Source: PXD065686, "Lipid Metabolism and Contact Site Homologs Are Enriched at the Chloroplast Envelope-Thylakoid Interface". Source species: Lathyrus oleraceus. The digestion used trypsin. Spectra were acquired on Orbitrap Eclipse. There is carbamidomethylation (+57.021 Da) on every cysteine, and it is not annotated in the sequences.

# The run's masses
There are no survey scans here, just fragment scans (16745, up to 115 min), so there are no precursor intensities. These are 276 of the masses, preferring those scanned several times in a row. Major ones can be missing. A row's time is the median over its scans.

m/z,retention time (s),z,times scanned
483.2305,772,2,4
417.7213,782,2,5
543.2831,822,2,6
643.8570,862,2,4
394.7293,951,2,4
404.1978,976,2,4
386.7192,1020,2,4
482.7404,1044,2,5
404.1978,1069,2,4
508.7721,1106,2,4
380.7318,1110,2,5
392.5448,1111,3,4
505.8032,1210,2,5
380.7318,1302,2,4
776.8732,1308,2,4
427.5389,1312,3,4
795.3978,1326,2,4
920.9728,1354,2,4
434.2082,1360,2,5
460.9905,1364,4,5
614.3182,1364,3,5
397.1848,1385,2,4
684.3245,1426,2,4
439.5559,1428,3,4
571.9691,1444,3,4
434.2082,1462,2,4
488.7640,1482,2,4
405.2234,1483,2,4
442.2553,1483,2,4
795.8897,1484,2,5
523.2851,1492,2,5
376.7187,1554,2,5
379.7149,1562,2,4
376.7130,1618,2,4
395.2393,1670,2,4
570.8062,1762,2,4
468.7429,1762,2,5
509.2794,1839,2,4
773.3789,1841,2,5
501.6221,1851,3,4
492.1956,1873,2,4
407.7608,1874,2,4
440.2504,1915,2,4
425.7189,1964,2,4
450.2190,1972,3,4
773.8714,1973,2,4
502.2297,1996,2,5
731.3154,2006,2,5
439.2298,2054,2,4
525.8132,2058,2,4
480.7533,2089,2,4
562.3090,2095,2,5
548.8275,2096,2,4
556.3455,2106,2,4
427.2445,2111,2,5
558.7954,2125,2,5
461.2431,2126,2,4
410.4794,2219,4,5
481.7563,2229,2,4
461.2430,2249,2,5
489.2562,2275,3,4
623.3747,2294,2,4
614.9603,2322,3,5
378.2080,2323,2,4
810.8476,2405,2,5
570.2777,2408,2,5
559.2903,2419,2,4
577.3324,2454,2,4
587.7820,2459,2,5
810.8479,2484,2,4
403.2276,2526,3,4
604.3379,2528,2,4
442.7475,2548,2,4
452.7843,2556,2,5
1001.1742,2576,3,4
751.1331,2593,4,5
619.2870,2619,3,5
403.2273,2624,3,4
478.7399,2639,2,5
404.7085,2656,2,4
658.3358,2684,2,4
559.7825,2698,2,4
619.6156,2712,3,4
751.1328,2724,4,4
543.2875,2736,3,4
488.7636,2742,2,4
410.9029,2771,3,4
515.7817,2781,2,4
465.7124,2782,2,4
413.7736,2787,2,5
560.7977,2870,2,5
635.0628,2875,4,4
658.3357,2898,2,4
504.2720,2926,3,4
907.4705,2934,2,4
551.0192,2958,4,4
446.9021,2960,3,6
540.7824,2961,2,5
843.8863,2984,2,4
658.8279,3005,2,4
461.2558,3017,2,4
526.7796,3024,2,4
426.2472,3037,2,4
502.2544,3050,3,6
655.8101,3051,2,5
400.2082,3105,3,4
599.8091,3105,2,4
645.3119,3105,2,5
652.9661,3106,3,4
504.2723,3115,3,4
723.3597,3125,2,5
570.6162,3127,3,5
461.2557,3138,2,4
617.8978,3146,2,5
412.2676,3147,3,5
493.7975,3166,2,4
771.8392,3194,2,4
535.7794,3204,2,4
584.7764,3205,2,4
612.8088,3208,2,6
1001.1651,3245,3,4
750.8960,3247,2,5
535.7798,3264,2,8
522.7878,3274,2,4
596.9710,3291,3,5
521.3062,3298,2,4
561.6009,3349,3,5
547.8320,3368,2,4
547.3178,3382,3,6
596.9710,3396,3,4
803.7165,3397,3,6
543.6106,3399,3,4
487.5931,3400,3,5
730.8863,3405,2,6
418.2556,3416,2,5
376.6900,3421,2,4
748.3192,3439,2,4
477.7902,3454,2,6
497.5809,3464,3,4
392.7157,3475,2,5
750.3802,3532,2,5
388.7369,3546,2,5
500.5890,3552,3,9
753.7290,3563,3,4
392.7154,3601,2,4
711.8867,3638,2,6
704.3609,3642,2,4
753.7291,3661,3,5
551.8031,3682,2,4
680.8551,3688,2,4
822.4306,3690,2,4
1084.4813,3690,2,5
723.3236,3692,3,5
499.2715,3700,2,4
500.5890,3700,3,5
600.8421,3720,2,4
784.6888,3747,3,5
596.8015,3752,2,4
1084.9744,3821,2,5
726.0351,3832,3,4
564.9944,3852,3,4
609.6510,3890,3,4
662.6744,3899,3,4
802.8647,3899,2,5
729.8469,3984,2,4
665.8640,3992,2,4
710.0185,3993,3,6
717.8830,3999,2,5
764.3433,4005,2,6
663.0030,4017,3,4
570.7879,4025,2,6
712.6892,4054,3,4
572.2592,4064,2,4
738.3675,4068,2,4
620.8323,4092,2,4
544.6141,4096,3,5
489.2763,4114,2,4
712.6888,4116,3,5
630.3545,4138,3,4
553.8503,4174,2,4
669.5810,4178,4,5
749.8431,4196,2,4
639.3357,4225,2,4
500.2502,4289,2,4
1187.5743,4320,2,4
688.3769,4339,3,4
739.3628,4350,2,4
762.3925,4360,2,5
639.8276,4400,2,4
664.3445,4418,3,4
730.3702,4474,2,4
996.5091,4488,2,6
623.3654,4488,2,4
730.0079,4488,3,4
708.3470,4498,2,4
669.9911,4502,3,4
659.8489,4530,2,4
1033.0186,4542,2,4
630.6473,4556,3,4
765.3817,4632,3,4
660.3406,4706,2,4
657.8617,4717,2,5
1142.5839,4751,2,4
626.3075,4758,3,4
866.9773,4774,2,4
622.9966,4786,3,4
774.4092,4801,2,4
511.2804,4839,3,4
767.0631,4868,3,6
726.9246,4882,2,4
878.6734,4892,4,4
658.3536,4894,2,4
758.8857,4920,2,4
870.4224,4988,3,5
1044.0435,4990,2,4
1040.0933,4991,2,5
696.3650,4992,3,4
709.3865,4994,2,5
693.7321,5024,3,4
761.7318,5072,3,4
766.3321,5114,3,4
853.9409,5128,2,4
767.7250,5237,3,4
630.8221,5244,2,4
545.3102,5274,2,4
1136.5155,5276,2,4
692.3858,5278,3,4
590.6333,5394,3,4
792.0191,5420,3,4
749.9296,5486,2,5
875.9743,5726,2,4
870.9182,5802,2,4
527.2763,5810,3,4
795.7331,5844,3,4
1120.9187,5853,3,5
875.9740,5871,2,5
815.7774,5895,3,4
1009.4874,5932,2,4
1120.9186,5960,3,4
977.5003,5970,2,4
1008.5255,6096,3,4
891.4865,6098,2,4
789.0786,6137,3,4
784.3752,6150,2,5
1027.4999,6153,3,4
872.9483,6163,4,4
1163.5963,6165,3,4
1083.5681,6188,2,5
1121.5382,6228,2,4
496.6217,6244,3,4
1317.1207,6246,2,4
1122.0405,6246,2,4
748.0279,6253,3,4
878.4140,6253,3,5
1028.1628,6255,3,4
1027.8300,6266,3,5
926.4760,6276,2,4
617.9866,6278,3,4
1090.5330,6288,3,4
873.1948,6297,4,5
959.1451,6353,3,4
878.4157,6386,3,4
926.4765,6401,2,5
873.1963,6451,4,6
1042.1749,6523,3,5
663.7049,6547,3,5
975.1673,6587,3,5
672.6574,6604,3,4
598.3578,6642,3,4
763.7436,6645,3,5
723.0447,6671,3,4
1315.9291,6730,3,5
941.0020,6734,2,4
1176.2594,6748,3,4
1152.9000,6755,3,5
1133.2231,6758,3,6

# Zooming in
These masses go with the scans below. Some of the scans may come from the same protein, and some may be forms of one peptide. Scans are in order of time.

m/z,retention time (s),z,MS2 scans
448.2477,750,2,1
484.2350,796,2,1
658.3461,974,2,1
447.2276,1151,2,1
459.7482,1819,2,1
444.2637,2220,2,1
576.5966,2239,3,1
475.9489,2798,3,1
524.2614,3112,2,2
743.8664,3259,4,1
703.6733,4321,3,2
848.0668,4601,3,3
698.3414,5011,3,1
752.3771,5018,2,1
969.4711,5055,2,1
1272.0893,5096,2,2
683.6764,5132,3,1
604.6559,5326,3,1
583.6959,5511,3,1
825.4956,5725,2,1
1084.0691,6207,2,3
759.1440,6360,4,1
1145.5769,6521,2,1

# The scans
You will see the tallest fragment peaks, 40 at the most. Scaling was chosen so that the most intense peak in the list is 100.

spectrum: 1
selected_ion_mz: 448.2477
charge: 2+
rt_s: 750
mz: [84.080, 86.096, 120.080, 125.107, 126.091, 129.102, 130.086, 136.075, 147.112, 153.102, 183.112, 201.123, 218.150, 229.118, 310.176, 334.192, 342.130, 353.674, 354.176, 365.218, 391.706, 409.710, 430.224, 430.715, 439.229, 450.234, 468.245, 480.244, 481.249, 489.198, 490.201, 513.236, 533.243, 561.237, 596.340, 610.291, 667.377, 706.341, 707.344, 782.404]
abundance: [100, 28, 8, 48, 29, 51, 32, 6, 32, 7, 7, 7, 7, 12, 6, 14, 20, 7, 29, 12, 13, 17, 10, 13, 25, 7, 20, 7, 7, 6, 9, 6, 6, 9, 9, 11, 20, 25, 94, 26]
Fragment ions: {"y1 +K": 147.11, "y2 +Y": 310.18, "y4 +GT": 468.25, "y5 +K": 596.34, "y6 +A": 667.38, "y6^2": 334.19, "y7 +D": 782.40, "y7^2": 391.71, "b2 +LD": 229.12, "y1-18": 129.10, "y1-17": 130.09, "y4-18": 450.23, "a2": 201.12, "K-17 immonium": 84.08, "L/I immonium": 86.10, "Y immonium": 136.08}
Top hit: LDAKGTYK 99%

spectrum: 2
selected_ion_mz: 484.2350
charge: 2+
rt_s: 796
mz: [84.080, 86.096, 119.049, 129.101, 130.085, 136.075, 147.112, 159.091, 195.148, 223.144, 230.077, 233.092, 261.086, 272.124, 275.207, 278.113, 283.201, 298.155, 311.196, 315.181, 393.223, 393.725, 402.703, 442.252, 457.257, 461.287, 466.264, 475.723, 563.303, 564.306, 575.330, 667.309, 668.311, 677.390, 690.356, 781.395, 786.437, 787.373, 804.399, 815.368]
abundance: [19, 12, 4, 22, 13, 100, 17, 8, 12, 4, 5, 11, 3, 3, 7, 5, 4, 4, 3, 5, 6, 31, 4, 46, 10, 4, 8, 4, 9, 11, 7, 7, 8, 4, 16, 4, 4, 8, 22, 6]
Fragment ions: {"y1 +K": 147.11, "y2 +K": 275.21, "y3 +W": 461.29, "y4 +N": 575.33, "y5 +D": 690.36, "y6 +N": 804.40, "y6^2": 402.70, "b2 +YN": 278.11, "y1-18": 129.10, "y1-17": 130.09, "y6-17": 787.37, "b2-17": 261.09, "precursor-17^2": 475.72, "int ND": 230.08, "int WK": 315.18, "K-17 immonium": 84.08, "Y immonium": 136.08, "W immonium": 159.09}
Top hit: YNDNWKK 99%

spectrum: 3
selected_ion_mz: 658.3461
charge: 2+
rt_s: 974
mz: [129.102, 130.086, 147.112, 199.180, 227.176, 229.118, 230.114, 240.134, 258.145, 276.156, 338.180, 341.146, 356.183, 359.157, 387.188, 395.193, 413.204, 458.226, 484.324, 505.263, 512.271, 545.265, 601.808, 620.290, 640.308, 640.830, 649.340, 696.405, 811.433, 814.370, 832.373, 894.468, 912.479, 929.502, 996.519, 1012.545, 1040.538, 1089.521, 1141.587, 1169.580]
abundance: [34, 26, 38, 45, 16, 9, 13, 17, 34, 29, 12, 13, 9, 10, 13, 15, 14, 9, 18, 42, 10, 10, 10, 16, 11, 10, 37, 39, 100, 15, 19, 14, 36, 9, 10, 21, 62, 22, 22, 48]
Fragment ions: {"y1 +K": 147.11, "y2 +E": 276.16, "y4 +TQ": 505.26, "y5 +D": 620.29, "y7 +PD": 832.37, "y9 +TR": 1089.52, "y9^2": 545.27, "y10^2 +I": 601.81, "b2 +LI": 227.18, "b4 +TR": 484.32, "b6 +PD": 696.41, "b7 +D": 811.43, "b8 +T": 912.48, "b9 +Q": 1040.54, "b10 +E": 1169.58, "y1-18": 129.10, "y1-17": 130.09, "y2-18": 258.15, "y3-17": 387.19, "y6-18^2": 359.16, "b8-18": 894.47, "a2": 199.18, "a9": 1012.55, "a10": 1141.59, "precursor-18^2": 649.34, "int TQ": 230.11}
Top hit: LITRPDDTQEK 99%

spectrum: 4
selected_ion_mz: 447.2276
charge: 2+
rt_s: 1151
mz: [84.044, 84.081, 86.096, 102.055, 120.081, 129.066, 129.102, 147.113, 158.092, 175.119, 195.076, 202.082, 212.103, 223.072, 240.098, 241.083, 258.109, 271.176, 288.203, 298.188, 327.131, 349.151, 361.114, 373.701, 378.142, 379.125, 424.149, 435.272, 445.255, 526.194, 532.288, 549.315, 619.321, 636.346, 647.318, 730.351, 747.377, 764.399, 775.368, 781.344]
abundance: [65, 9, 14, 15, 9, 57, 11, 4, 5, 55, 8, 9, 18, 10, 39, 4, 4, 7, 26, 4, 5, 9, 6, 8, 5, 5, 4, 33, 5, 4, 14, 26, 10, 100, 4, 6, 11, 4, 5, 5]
Fragment ions: {"y1 +R": 175.12, "y2 +I": 288.20, "y3 +F": 435.27, "y4 +N": 549.32, "y5 +S": 636.35, "y6 +Q": 764.40, "b2 +EQ": 258.11, "y1-17": 158.09, "y2-17": 271.18, "y4-17": 532.29, "y5-17": 619.32, "y6-17": 747.38, "y6-18^2": 373.70, "b2-18": 240.10, "b2-17": 241.08, "b3-18": 327.13, "a1": 102.06, "int SN": 202.08, "int SNF": 349.15, "E-18 immonium": 84.04, "L/I immonium": 86.10, "F immonium": 120.08}
Top hit: EQSNFIR 99%

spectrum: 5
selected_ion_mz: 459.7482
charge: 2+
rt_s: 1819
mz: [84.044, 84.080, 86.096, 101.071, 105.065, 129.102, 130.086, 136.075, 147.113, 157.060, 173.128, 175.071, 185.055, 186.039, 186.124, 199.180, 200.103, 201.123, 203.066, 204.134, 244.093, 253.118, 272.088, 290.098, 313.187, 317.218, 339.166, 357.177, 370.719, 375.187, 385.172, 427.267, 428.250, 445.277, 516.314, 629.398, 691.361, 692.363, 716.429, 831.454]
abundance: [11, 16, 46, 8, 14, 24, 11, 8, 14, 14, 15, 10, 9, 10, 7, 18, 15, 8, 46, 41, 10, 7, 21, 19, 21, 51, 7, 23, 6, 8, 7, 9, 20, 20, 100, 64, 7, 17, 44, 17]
Fragment ions: {"y1 +K": 147.11, "y2 +G": 204.13, "y3 +L": 317.22, "y4 +Q": 445.28, "y5 +A": 516.31, "y6 +L": 629.40, "y7 +S": 716.43, "y8 +N[+0.9840]": 831.45, "b2 +SN[+0.9840]": 203.07, "b3 +S": 290.10, "y1-18": 129.10, "y1-17": 130.09, "y2-18": 186.12, "y4-18": 427.27, "y4-17": 428.25, "b2-18": 185.06, "b2-17": 186.04, "b3-18": 272.09, "b4-18": 385.17, "a2": 175.07, "int SL-28": 173.13, "int AQ": 200.10, "int SL": 201.12, "int LAQ": 313.19, "Q-17 immonium": 84.04, "K-17 immonium": 84.08, "L/I immonium": 86.10, "Q immonium": 101.07}
Top hit: SN[+0.9840]SLAQLGK 98%

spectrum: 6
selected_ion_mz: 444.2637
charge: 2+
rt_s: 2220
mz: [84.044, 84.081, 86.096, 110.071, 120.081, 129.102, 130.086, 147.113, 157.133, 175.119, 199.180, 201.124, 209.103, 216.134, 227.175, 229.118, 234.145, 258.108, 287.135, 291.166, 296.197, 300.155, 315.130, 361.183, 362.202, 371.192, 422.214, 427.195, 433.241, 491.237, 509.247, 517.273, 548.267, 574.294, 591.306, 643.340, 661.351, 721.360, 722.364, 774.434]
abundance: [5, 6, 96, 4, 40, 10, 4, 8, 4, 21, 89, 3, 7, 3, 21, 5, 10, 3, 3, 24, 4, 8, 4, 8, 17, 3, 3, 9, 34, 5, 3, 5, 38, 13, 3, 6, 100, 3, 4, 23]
Fragment ions: {"y1 +K": 147.11, "y2 +S": 234.15, "y3 +G": 291.17, "y4 +A": 362.20, "y5 +A": 433.24, "y6 +D": 548.27, "y7 +L": 661.35, "y8 +L": 774.43, "b2 +LL": 227.18, "y1-18": 129.10, "y1-17": 130.09, "y2-18": 216.13, "y7-18": 643.34, "a2": 199.18, "int LD-28": 201.12, "int LD": 229.12, "int DAA": 258.11, "int AAGS": 287.14, "int LDA": 300.16, "int DAAG": 315.13, "int LDAA": 371.19, "K-17 immonium": 84.08, "L/I immonium": 86.10}
Top hit: LLLDAAGSK 99%

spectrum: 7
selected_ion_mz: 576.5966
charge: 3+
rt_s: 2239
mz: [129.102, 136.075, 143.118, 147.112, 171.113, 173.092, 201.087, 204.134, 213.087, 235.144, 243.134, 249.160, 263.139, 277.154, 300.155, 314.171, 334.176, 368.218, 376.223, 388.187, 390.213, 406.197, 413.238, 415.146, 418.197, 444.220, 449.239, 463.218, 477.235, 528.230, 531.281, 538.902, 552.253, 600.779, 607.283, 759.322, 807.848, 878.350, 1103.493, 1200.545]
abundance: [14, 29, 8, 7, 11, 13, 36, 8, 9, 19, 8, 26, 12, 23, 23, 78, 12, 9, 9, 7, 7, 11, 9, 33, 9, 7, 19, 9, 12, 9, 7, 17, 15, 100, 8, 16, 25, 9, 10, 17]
Fragment ions: {"y1 +K": 147.11, "y2 +G": 204.13, "y3 +W": 390.21, "y7": 878.35, "y9 +PK": 1103.49, "y9^2": 552.25, "y10 +P": 1200.55, "y10^2": 600.78, "y13^2 +DSD": 759.32, "y14^2 +P": 807.85, "y14^3": 538.90, "b5": 528.23, "y1-18": 129.10, "int PDSD": 415.15}
Top hit: LPDSDPPKDEDEWGK 99%

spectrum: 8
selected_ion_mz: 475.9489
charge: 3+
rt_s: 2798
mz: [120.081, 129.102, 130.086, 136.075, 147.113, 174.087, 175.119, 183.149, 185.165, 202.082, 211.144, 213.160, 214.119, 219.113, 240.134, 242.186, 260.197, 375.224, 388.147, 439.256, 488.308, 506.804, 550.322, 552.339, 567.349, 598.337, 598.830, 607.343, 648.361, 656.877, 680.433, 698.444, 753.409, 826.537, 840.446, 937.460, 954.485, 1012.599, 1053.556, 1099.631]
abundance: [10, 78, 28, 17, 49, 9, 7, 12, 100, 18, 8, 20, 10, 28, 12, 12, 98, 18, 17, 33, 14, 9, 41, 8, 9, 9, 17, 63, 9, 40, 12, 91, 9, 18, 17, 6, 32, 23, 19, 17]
Fragment ions: {"y1 +K": 147.11, "y2 +L": 260.20, "y3 +D": 375.22, "y4 +L": 488.31, "y6 +PI": 698.44, "y7 +K": 826.54, "y9 +GE": 1012.60, "y9^2": 506.80, "y10 +S": 1099.63, "y10^2": 550.32, "y11^2 +N": 607.34, "y12^2 +V": 656.88, "b2 +IV": 213.16, "y1-18": 129.10, "y1-17": 130.09, "y2-18": 242.19, "y6-18": 680.43, "y11-18^2": 598.34, "y11-17^2": 598.83, "y12-17^2": 648.36, "a2": 185.17, "int NS-28": 174.09, "int PI-28": 183.15, "int NS": 202.08, "int PI": 211.14, "int VN": 214.12, "int NSGE": 388.15, "int PILD": 439.26, "int PILDL": 552.34}
Top hit: IVNSGEKPILDLK 99%

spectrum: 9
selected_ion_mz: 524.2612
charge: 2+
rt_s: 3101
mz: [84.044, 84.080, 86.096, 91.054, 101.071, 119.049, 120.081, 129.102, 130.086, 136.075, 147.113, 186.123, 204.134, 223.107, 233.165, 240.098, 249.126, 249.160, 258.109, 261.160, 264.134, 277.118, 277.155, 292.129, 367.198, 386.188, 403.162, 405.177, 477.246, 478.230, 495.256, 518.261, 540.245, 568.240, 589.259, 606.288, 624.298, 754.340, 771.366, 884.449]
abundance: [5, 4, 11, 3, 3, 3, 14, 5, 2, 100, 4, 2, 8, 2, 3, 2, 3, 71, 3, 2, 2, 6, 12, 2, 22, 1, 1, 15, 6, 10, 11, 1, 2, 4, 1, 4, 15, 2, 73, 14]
Fragment ions: {"y1 +K": 147.11, "y2 +G": 204.13, "y3 +Y": 367.20, "y4 +Q": 495.26, "y5 +E": 624.30, "y6 +F": 771.37, "y6^2": 386.19, "y7 +L": 884.45, "b2 +YL": 277.16, "y1-18": 129.10, "y1-17": 130.09, "y2-18": 186.12, "y4-18": 477.25, "y4-17": 478.23, "y5-18": 606.29, "y6-17": 754.34, "a2": 249.16, "int LF-28": 233.17, "int EQ-18": 240.10, "int EQ": 258.11, "int LF": 261.16, "int QY-28": 264.13, "int FE": 277.12, "int QY": 292.13, "int FEQ": 405.18, "int LFEQ": 518.26, "int FEQY": 568.24, "E-18 immonium": 84.04, "K-17 immonium": 84.08, "L/I immonium": 86.10, "Q immonium": 101.07, "F immonium": 120.08, "Y immonium": 136.08}
Top hit: YLFEQYGK 99%

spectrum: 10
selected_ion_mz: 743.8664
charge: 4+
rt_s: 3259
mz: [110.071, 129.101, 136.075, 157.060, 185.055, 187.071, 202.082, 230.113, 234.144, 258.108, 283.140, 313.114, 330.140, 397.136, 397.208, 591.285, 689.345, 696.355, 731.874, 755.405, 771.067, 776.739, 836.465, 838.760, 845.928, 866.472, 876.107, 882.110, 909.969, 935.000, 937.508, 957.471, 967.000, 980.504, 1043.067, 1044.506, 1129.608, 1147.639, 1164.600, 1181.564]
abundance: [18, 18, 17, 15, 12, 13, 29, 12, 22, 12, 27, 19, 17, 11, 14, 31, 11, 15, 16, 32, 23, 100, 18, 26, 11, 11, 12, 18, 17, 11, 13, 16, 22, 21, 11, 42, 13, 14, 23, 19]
Fragment ions: {"y2 +SK": 234.14, "y3 +Y": 397.21, "y8": 957.47, "y9 +S": 1044.51, "y10 +H": 1181.56, "y10^2": 591.29, "y12^2 +PI": 696.36, "y13^2 +A": 731.87, "y15^2 +VE": 845.93, "y16^2 +K": 909.97, "y17^2 +N": 967.00, "y21^2": 1164.60, "y21^3": 776.74, "y23^3 +GE": 838.76, "b2 +SN": 202.08, "b3 +Q": 330.14, "y1-18": 129.10, "y9-64": 980.50, "y17-64^2": 935.00, "b2-17": 185.06, "b3-17": 313.11, "int EG": 187.07, "int QE-28": 230.11, "int QE": 258.11, "int PGQ": 283.14, "H immonium": 110.07, "Y immonium": 136.08}
Top hit: SNQEGEPGQINKVEAPIHSSNVM[+15.9949]LYSK 99%

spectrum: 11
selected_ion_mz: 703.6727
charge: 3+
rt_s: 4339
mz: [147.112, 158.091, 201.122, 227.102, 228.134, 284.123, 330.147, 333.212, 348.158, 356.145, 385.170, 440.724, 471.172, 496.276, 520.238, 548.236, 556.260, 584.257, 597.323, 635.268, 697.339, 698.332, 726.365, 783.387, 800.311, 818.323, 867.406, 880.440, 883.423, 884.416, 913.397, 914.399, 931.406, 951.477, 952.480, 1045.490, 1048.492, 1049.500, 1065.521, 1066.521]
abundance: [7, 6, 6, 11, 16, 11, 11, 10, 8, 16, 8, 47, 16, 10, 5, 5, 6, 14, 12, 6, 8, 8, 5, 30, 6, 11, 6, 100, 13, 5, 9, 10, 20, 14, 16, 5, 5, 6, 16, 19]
Fragment ions: {"y1 +K": 147.11, "y3 +SV": 333.21, "y4 +Y": 496.28, "y5 +T": 597.32, "y6 +E": 726.37, "y7 +G": 783.39, "y8 +P": 880.44, "y8^2": 440.72, "y9 +A": 951.48, "y10 +N": 1065.52, "b2 +IS": 201.12, "b3 +M[+15.9949]": 348.16, "b7": 818.32, "b8 +L": 931.41, "y10-17": 1048.49, "b3-18": 330.15, "b7-18": 800.31, "b8-64": 867.41, "b8-18": 913.40, "int PE": 227.10, "int LN": 228.13, "int PGE": 284.12, "int PEE": 356.15, "int PGET": 385.17, "int PEED": 471.17, "int PGETY": 548.24, "int PEEDL": 584.26, "int PGETYS": 635.27, "int PEEDLL": 697.34, "b8-18 isotope": 914.40, "y9 isotope": 952.48, "y10-17 isotope": 1049.50, "y10 isotope": 1066.52}
Top hit: ISM[+15.9949]PEEDLLNAPGETYSVK 99%

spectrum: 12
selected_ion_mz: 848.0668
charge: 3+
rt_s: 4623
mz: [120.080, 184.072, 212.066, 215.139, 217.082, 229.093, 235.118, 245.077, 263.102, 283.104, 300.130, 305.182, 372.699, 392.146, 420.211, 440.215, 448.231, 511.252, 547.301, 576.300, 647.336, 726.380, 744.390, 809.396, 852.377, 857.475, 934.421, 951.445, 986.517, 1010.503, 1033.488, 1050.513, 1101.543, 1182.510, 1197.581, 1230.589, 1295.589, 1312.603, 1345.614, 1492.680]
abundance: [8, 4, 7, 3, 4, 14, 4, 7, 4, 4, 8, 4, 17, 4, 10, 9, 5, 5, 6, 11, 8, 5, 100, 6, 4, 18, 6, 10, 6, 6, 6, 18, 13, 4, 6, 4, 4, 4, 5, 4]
Fragment ions: {"y3 +ASK": 305.18, "y4 +D": 420.21, "y6 +GV": 576.30, "y7 +A": 647.34, "y8 +P": 744.39, "y8^2": 372.70, "y9 +I": 857.48, "y10 +E": 986.52, "y11 +D": 1101.54, "y12 +E": 1230.59, "y13 +D": 1345.61, "y14 +F": 1492.68, "b2 +NN": 229.09, "b3 +A": 300.13, "b8": 852.38, "b9 +V": 951.45, "b10 +V": 1050.51, "b11 +F": 1197.58, "b12 +D": 1312.60, "y8-18": 726.38, "b2-17": 212.07, "b3-17": 283.10, "b9-17": 934.42, "b10-17": 1033.49, "b12-17": 1295.59, "int DE-28": 217.08, "int PH": 235.12, "int DE": 245.08, "int FD": 263.10, "int FDE": 392.15, "int PAGVD": 440.22, "int PHNV": 448.23, "int PAGVDA": 511.25, "int PHNVV": 547.30, "F immonium": 120.08}
Top hit: NNAGFPHNVVFDEDEIPAGVDASK 99%

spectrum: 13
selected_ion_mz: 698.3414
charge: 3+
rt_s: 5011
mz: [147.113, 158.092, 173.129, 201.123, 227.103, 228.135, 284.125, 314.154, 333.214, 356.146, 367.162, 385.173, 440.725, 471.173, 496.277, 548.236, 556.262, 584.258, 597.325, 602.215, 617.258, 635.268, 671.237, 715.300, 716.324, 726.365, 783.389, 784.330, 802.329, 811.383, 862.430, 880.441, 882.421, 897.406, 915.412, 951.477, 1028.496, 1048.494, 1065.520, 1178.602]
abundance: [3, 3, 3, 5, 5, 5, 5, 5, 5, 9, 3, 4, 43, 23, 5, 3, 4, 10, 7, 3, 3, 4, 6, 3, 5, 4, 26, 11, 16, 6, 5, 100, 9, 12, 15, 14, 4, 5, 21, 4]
Compared with scan 11, the neutral mass is about 15.99 Da lighter. The peaks in common include scan 11's y4, y5, y6, y7, y8, y8^2, y9 and y10. Shifted by that mass: scan 11's b7 to 802.33, b8 to 915.41.
Fragment ions: {"y1 +K": 147.11, "y3 +SV": 333.21, "y4 +Y": 496.28, "y5 +T": 597.33, "y6 +E": 726.37, "y7 +G": 783.39, "y8 +P": 880.44, "y8^2": 440.73, "y9 +A": 951.48, "y10 +N": 1065.52, "y11 +L": 1178.60, "b2 +IS": 201.12, "b7": 802.33, "b8 +L": 915.41, "b9 +L": 1028.50, "y8-18": 862.43, "y10-17": 1048.49, "b3-18": 314.15, "b8-18": 897.41, "a2": 173.13, "int PE": 227.10, "int LN": 228.14, "int PGE": 284.13, "int PEE": 356.15, "int PGET": 385.17, "int PEED": 471.17, "int PGETY": 548.24, "int PEEDL": 584.26, "int PGETYS": 635.27}
Top hit: ISMPEEDLLNAPGETYSVK 99%

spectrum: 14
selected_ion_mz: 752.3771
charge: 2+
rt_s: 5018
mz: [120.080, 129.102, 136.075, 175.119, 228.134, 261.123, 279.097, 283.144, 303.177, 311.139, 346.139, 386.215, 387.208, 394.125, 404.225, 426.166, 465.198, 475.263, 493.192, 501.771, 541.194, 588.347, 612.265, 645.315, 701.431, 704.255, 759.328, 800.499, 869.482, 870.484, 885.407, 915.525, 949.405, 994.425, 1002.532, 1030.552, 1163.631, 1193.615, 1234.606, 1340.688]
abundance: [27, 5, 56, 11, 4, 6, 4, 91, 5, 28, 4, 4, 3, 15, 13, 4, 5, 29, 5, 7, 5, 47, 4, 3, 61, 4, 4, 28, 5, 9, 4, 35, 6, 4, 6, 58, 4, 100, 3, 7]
Fragment ions: {"y1 +R": 175.12, "y2 +Q": 303.18, "y3 +T": 404.23, "y4 +A": 475.26, "y5 +L": 588.35, "y6 +I": 701.43, "y7 +V": 800.50, "y8 +D": 915.53, "y9 +D": 1030.55, "y10 +Y": 1193.62, "y11 +F": 1340.69, "b2 +YF": 311.14, "b5 +YDD": 704.26, "y3-18": 386.22, "a2": 283.14, "int YD": 279.10, "int YDD": 394.13, "int FYD": 426.17, "int YDDV": 493.19, "int FYDD": 541.19, "F immonium": 120.08, "Y immonium": 136.08}
Top hit: YFYDDVILATQR 99%

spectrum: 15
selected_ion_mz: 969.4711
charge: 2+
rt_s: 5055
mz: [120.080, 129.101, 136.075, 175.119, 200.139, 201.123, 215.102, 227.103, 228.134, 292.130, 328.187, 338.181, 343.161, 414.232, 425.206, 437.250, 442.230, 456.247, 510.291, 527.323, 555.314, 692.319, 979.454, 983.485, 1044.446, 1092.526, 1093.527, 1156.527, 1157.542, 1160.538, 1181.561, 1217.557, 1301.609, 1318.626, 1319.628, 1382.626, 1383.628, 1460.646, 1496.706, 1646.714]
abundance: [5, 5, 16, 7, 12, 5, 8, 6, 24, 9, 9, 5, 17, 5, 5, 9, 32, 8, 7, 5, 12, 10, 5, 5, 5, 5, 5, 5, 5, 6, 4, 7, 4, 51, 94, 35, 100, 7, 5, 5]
Fragment ions: {"y1 +R": 175.12, "y2 +Y": 338.18, "y3 +V": 437.25, "y9": 1156.53, "y11 +PE": 1382.63, "b2 +VD": 215.10, "b3 +I": 328.19, "b4 +N": 442.23, "b5 +I": 555.31, "y8-64": 979.45, "y9-64": 1092.53, "y11-64": 1318.63, "b4-17": 425.21, "a4": 414.23, "int DIN": 343.16, "int DINI": 456.25, "Y immonium": 136.08, "y9-64 isotope": 1093.53, "y11-64 isotope": 1319.63, "y11 isotope": 1383.63}
Top hit: VDINIPELNTEM[+15.9949]DVYR picked at isotope +1 99%

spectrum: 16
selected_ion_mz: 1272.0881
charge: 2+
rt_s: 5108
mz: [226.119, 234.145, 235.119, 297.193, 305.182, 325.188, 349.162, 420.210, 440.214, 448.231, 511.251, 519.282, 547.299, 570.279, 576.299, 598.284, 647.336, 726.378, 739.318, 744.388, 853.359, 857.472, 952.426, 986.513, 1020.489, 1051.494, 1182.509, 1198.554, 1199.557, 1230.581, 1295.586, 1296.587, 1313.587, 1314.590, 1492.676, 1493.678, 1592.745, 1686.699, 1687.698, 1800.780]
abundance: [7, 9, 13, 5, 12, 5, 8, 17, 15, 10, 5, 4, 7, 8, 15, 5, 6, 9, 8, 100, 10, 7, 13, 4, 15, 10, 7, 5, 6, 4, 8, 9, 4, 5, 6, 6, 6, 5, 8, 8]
Relative to scan 12, this peptide measures about 0.98 Da heavier. The peaks in common include that scan's y4, y6, y7, y8, y9, y10, y12 and y14. Shifted by that mass: that scan's b8 to 853.36, b9 to 952.43, b10 to 1051.49, b11 to 1198.55, b12 to 1313.59.
Fragment ions: {"y2 +SK": 234.15, "y3 +A": 305.18, "y4 +D": 420.21, "y5 +V": 519.28, "y6 +G": 576.30, "y7 +A": 647.34, "y8 +P": 744.39, "y9 +I": 857.47, "y10 +E": 986.51, "y12 +ED": 1230.58, "y14 +FD": 1492.68, "b7": 739.32, "b8 +N": 853.36, "b9 +V": 952.43, "b10 +V": 1051.49, "b11 +F": 1198.55, "b12 +D": 1313.59, "b15 +EDE": 1686.70, "y8-18": 726.38, "b12-18": 1295.59, "int PAG": 226.12, "int PH": 235.12, "int PAGV": 325.19, "int PHN": 349.16, "int PAGVD": 440.21, "int PHNV": 448.23, "int PAGVDA": 511.25, "int PHNVV": 547.30, "b11 isotope": 1199.56, "b12-18 isotope": 1296.59, "b12 isotope": 1314.59, "y14 isotope": 1493.68, "b15 isotope": 1687.70}
Top hit: N[+0.9840]NAGFPHNVVFDEDEIPAGVDASK 65% or NN[+0.9840]AGFPHNVVFDEDEIPAGVDASK 15% or NNAGFPHN[+0.9840]VVFDEDEIPAGVDASK 10%

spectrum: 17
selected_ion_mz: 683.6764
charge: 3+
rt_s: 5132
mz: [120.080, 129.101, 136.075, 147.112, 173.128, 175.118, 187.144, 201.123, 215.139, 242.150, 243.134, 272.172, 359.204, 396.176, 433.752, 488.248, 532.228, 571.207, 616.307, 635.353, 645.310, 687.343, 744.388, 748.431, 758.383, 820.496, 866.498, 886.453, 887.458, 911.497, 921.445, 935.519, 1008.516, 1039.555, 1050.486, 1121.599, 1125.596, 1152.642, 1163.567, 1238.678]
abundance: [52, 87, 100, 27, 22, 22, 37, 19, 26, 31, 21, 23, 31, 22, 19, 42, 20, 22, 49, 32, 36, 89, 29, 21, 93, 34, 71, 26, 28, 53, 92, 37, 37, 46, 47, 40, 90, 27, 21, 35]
Fragment ions: {"y1 +R": 175.12, "y2 +P": 272.17, "y3 +S": 359.20, "y4 +E": 488.25, "y5 +Q": 616.31, "y6 +A": 687.34, "y8 +YA": 921.45, "y9 +E": 1050.49, "y10 +L": 1163.57, "b2 +LS": 201.12, "b5 +SDE": 532.23, "b6 +I": 645.31, "b8 +LQ": 886.45, "a2": 173.13, "int EI-28": 215.14, "int LQ": 242.15, "int EI": 243.13, "Y immonium": 136.08, "b8 isotope": 887.46}
Top hit: LSSDEILQLEYAAQESPR 99%

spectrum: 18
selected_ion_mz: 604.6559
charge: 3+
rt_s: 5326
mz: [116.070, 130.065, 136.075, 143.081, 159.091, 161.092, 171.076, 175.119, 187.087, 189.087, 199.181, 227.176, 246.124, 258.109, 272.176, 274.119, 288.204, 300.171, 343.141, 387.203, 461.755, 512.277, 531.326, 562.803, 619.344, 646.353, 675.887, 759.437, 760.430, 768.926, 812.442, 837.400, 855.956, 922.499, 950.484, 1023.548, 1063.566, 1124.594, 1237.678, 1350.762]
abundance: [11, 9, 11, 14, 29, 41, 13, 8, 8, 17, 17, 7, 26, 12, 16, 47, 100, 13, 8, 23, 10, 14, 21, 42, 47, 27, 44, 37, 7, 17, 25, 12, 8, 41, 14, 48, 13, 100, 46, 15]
Fragment ions: {"y1 +R": 175.12, "y2 +L": 288.20, "y4 +KD": 531.33, "y5 +D": 646.35, "y6 +L": 759.44, "y7 +Y": 922.50, "y7^2": 461.76, "y8 +T": 1023.55, "y8^2": 512.28, "y9 +T": 1124.59, "y9^2": 562.80, "y10 +I": 1237.68, "y10^2": 619.34, "y11 +L": 1350.76, "y11^2": 675.89, "y12^2 +W": 768.93, "y13^2 +S": 812.44, "y14^2 +S": 855.96, "b2 +TS": 189.09, "b2-18": 171.08, "b3-18": 258.11, "a2": 161.09, "int LI-28": 199.18, "int LI": 227.18, "int SW-28": 246.12, "int WL-28": 272.18, "int SW": 274.12, "int WL": 300.17, "int SWL": 387.20, "Y immonium": 136.08, "W immonium": 159.09}
Top hit: TSSWLITTYLDKDLR 99%

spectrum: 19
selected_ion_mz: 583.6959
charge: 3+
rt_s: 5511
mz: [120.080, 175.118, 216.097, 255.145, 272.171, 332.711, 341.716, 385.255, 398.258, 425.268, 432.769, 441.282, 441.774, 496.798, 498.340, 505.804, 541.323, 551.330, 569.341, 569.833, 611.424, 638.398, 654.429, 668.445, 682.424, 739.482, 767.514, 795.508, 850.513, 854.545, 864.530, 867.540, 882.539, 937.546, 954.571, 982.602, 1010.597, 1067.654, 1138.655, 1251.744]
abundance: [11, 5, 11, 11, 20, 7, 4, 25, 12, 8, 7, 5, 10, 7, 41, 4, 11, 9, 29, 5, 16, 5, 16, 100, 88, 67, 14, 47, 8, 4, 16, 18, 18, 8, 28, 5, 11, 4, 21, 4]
Fragment ions: {"y1 +R": 175.12, "y2 +P": 272.17, "y3 +L": 385.26, "y4 +L": 498.34, "y5 +L": 611.42, "y6 +G": 668.45, "y7 +A": 739.48, "y8 +Q": 867.54, "y9 +S": 954.57, "y10 +L": 1067.65, "b5": 569.34, "b6 +I": 682.42, "b6^2": 341.72, "b7 +L": 795.51, "b7^2": 398.26, "b8 +S": 882.54, "b8^2": 441.77, "b9 +Q": 1010.60, "b9^2": 505.80, "b10^2 +A": 541.32, "b11 +G": 1138.66, "b11^2": 569.83, "b12 +L": 1251.74, "y2-17": 255.15, "y8-17": 850.51, "y9-17": 937.55, "b5-18": 551.33, "b6-18^2": 332.71, "b8-18": 864.53, "b8-18^2": 432.77, "b9-18^2": 496.80, "a6": 654.43, "a7": 767.51, "a8": 854.55, "a9": 982.60, "int SQ": 216.10}
Top hit: RPITTILSQAGLLLPR 99%

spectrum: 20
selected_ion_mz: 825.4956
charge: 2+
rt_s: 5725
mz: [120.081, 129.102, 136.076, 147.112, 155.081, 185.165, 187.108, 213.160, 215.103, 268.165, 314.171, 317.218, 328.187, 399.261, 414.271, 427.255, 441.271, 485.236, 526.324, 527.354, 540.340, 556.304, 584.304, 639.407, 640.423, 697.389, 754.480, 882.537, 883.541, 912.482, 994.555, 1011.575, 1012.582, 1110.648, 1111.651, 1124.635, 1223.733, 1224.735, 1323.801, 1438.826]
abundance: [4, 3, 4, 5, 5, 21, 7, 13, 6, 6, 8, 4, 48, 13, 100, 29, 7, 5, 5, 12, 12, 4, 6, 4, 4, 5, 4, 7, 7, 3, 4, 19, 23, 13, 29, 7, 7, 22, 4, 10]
Fragment ions: {"y1 +K": 147.11, "y3 +GI": 317.22, "y4 +P": 414.27, "y5 +I": 527.35, "y7 +NI": 754.48, "y8 +Q": 882.54, "y9 +E": 1011.58, "y10 +V": 1110.65, "y11 +L": 1223.73, "b2 +IV": 213.16, "b3 +D": 328.19, "b4 +V": 427.26, "b5 +L": 540.34, "b6 +V": 639.41, "y1-18": 129.10, "y9-17": 994.56, "a2": 185.17, "a4": 399.26, "int PG": 155.08, "int VD-28": 187.11, "int VD": 215.10, "int IPG": 268.17, "int VDV": 314.17, "int VLVE": 441.27, "int EQNI": 485.24, "y8 isotope": 883.54, "y9 isotope": 1012.58}
Top hit: IVDVLVEQNIIPGIK 99%

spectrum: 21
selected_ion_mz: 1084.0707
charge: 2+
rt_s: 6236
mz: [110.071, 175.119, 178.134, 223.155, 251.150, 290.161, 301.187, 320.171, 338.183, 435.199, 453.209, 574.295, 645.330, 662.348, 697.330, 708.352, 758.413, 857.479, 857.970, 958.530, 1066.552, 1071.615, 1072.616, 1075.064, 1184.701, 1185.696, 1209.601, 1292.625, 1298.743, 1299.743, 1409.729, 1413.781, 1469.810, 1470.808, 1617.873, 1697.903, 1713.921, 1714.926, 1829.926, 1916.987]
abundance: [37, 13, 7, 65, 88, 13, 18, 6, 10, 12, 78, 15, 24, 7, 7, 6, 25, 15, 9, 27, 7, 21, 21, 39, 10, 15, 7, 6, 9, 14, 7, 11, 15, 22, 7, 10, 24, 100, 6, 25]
Fragment ions: no assignments
Top hit: unknown
Part of the spectrum fits: HLSDPFGNNLLTVIAGNVER/2 at m/z 1083.57, with y1 175.12, b2 251.15, b3 338.18, b4 453.21, y5 574.30, y6 645.33, b6 697.33, y7 758.41, y8 857.48, y9 958.53, y10 1071.62, y11 1184.70, y12 1298.74, y14 1469.81, y16 1713.92

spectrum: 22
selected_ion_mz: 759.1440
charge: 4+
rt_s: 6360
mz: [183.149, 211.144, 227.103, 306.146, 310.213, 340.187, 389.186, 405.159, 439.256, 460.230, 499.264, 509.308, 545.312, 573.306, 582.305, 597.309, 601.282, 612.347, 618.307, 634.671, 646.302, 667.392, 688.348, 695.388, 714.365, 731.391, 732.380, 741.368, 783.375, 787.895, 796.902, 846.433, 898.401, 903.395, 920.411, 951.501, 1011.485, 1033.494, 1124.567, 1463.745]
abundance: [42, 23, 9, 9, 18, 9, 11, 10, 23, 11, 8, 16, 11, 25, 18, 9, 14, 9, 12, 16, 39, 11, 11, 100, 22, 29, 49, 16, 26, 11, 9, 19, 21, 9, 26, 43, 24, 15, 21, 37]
Fragment ions: {"y5": 597.31, "y7 +GE": 783.38, "y8 +D": 898.40, "y9 +L": 1011.49, "y10 +L": 1124.57, "y13 +PEI": 1463.75, "y13^2": 732.38, "y14^2 +E": 796.90, "y15^2 +V": 846.43, "y17^2 +PI": 951.50, "y17^3": 634.67, "b3 +YAA": 306.15, "b9": 920.41, "b10 +L": 1033.49, "y14-18^2": 787.90, "int PI-28": 183.15, "int PI": 211.14, "int EP": 227.10, "int LVP": 310.21, "int PEI": 340.19, "int PIVE": 439.26}
Top hit: YAAISQDNGLVPIVEPEILLDGEHGIDR 90%

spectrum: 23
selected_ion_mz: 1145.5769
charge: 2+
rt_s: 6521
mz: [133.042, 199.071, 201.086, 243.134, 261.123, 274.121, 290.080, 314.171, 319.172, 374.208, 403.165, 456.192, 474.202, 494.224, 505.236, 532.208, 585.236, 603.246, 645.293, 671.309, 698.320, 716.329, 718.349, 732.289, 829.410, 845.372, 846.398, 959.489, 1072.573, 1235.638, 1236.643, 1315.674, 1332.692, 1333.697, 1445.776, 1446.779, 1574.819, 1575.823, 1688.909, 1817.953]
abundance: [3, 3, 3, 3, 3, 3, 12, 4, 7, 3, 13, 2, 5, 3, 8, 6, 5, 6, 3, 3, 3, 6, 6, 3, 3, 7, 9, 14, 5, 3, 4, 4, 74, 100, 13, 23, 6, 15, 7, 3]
Fragment ions: {"y3 +GSR": 319.17, "y5 +GE": 505.24, "y7 +NV": 718.35, "y9 +LQ": 959.49, "y10 +I": 1072.57, "y11 +Y": 1235.64, "y12 +P": 1332.69, "y13 +L": 1445.78, "y14 +E": 1574.82, "b2 +EA": 201.09, "b3 +L": 314.17, "b4 +C": 474.20, "b5 +E": 603.25, "b6 +L": 716.33, "b7 +E": 845.37, "y12-17": 1315.67, "b4-18": 456.19, "b5-18": 585.24, "b6-18": 698.32, "int EL": 243.13, "int PY": 261.12, "int LC": 274.12, "int CE": 290.08, "int LPY": 374.21, "int LCE": 403.17, "int CELE": 532.21, "C(cam) immonium": 133.04, "y11 isotope": 1236.64, "y12 isotope": 1333.70, "y13 isotope": 1446.78}
Top hit: EALCELELPYILQNVGEGSR 99%

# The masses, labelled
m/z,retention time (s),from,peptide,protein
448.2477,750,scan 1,LDAKGTYK,PETE
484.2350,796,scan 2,YNDNWKK,Uncharacterized protein (A0A9D4ZXX7)
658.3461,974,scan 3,LITRPDDTQEK,adenylate kinase (A0A9D5BE43)
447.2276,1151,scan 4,EQSNFIR,SIR
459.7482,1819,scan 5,SN[+0.9840]SLAQLGK,"Fructose-bisphosphate aldolase 2, chloroplastic (Q01517)"
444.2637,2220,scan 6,LLLDAAGSK,GST N-terminal domain-containing protein (A0A9D5B978)
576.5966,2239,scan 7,LPDSDPPKDEDEWGK,PG1
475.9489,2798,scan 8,IVNSGEKPILDLK,adenylate kinase (A0A9D5BE43)
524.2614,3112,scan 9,YLFEQYGK,GST N-terminal domain-containing protein (A0A9D5B978)
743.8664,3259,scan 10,SNQEGEPGQINKVEAPIHSSNVM[+15.9949]LYSK,RPL24
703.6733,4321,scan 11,ISM[+15.9949]PEEDLLNAPGETYSVK,PETE
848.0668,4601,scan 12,NNAGFPHNVVFDEDEIPAGVDASK,PETE
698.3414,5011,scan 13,ISMPEEDLLNAPGETYSVK,PETE
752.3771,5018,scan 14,YFYDDVILATQR,adenylate kinase (A0A9D5BE43)
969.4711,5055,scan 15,VDINIPELNTEM[+15.9949]DVYR picked at isotope +1,adenylate kinase (A0A9D5BE43)
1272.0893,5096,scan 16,N[+0.9840]NAGFPHNVVFDEDEIPAGVDASK (site uncertain),PETE
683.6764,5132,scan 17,LSSDEILQLEYAAQESPR,Pyridoxine 4-dehydrogenase (A0A9D4WPL1)
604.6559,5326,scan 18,TSSWLITTYLDKDLR,PG1
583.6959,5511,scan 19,RPITTILSQAGLLLPR,SIR
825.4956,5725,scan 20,IVDVLVEQNIIPGIK,"Fructose-bisphosphate aldolase 2, chloroplastic (Q01517)"
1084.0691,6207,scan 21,unlabelled,-
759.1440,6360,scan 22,YAAISQDNGLVPIVEPEILLDGEHGIDR,"Fructose-bisphosphate aldolase 2, chloroplastic (Q01517)"
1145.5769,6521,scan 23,EALCELELPYILQNVGEGSR,GST N-terminal domain-containing protein (A0A9D5B978)

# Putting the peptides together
- Scans 1, 11, 12, 13 and 16: 3 peptides of Plastocyanin, chloroplastic (PETE, P16002). These scans cover residues 100-150 of its 168 residues.
- Scans 3, 8, 14 and 15: 4 peptides of adenylate kinase (KIW84_010529, A0A9D5BE43). These scans cover residues 225-235, 288-300, 330-341 and 352-367 of its 595 residues.
- Scans 4 and 19: 2 peptides of Sulfite reductase [ferredoxin], chloroplastic (SIR, Q75NZ0). These scans cover residues 74-80 and 468-483 of its 685 residues.
- Scans 5, 20 and 22: 3 peptides of Fructose-bisphosphate aldolase 2, chloroplastic (Q01517). These scans cover residues 84-98, 163-190 and 321-329 of its 349 residues.
- Scans 6, 9 and 23: 3 peptides of GST N-terminal domain-containing protein (KIW84_010029, A0A9D5B978). These scans cover residues 186-193, 252-271 and 275-283 of its 316 residues.
- Scans 7 and 18: 2 peptides of Plastoglobulin-1, chloroplastic (PG1, Q9ZP40). These scans cover residues 81-95 and 323-337 of its 358 residues.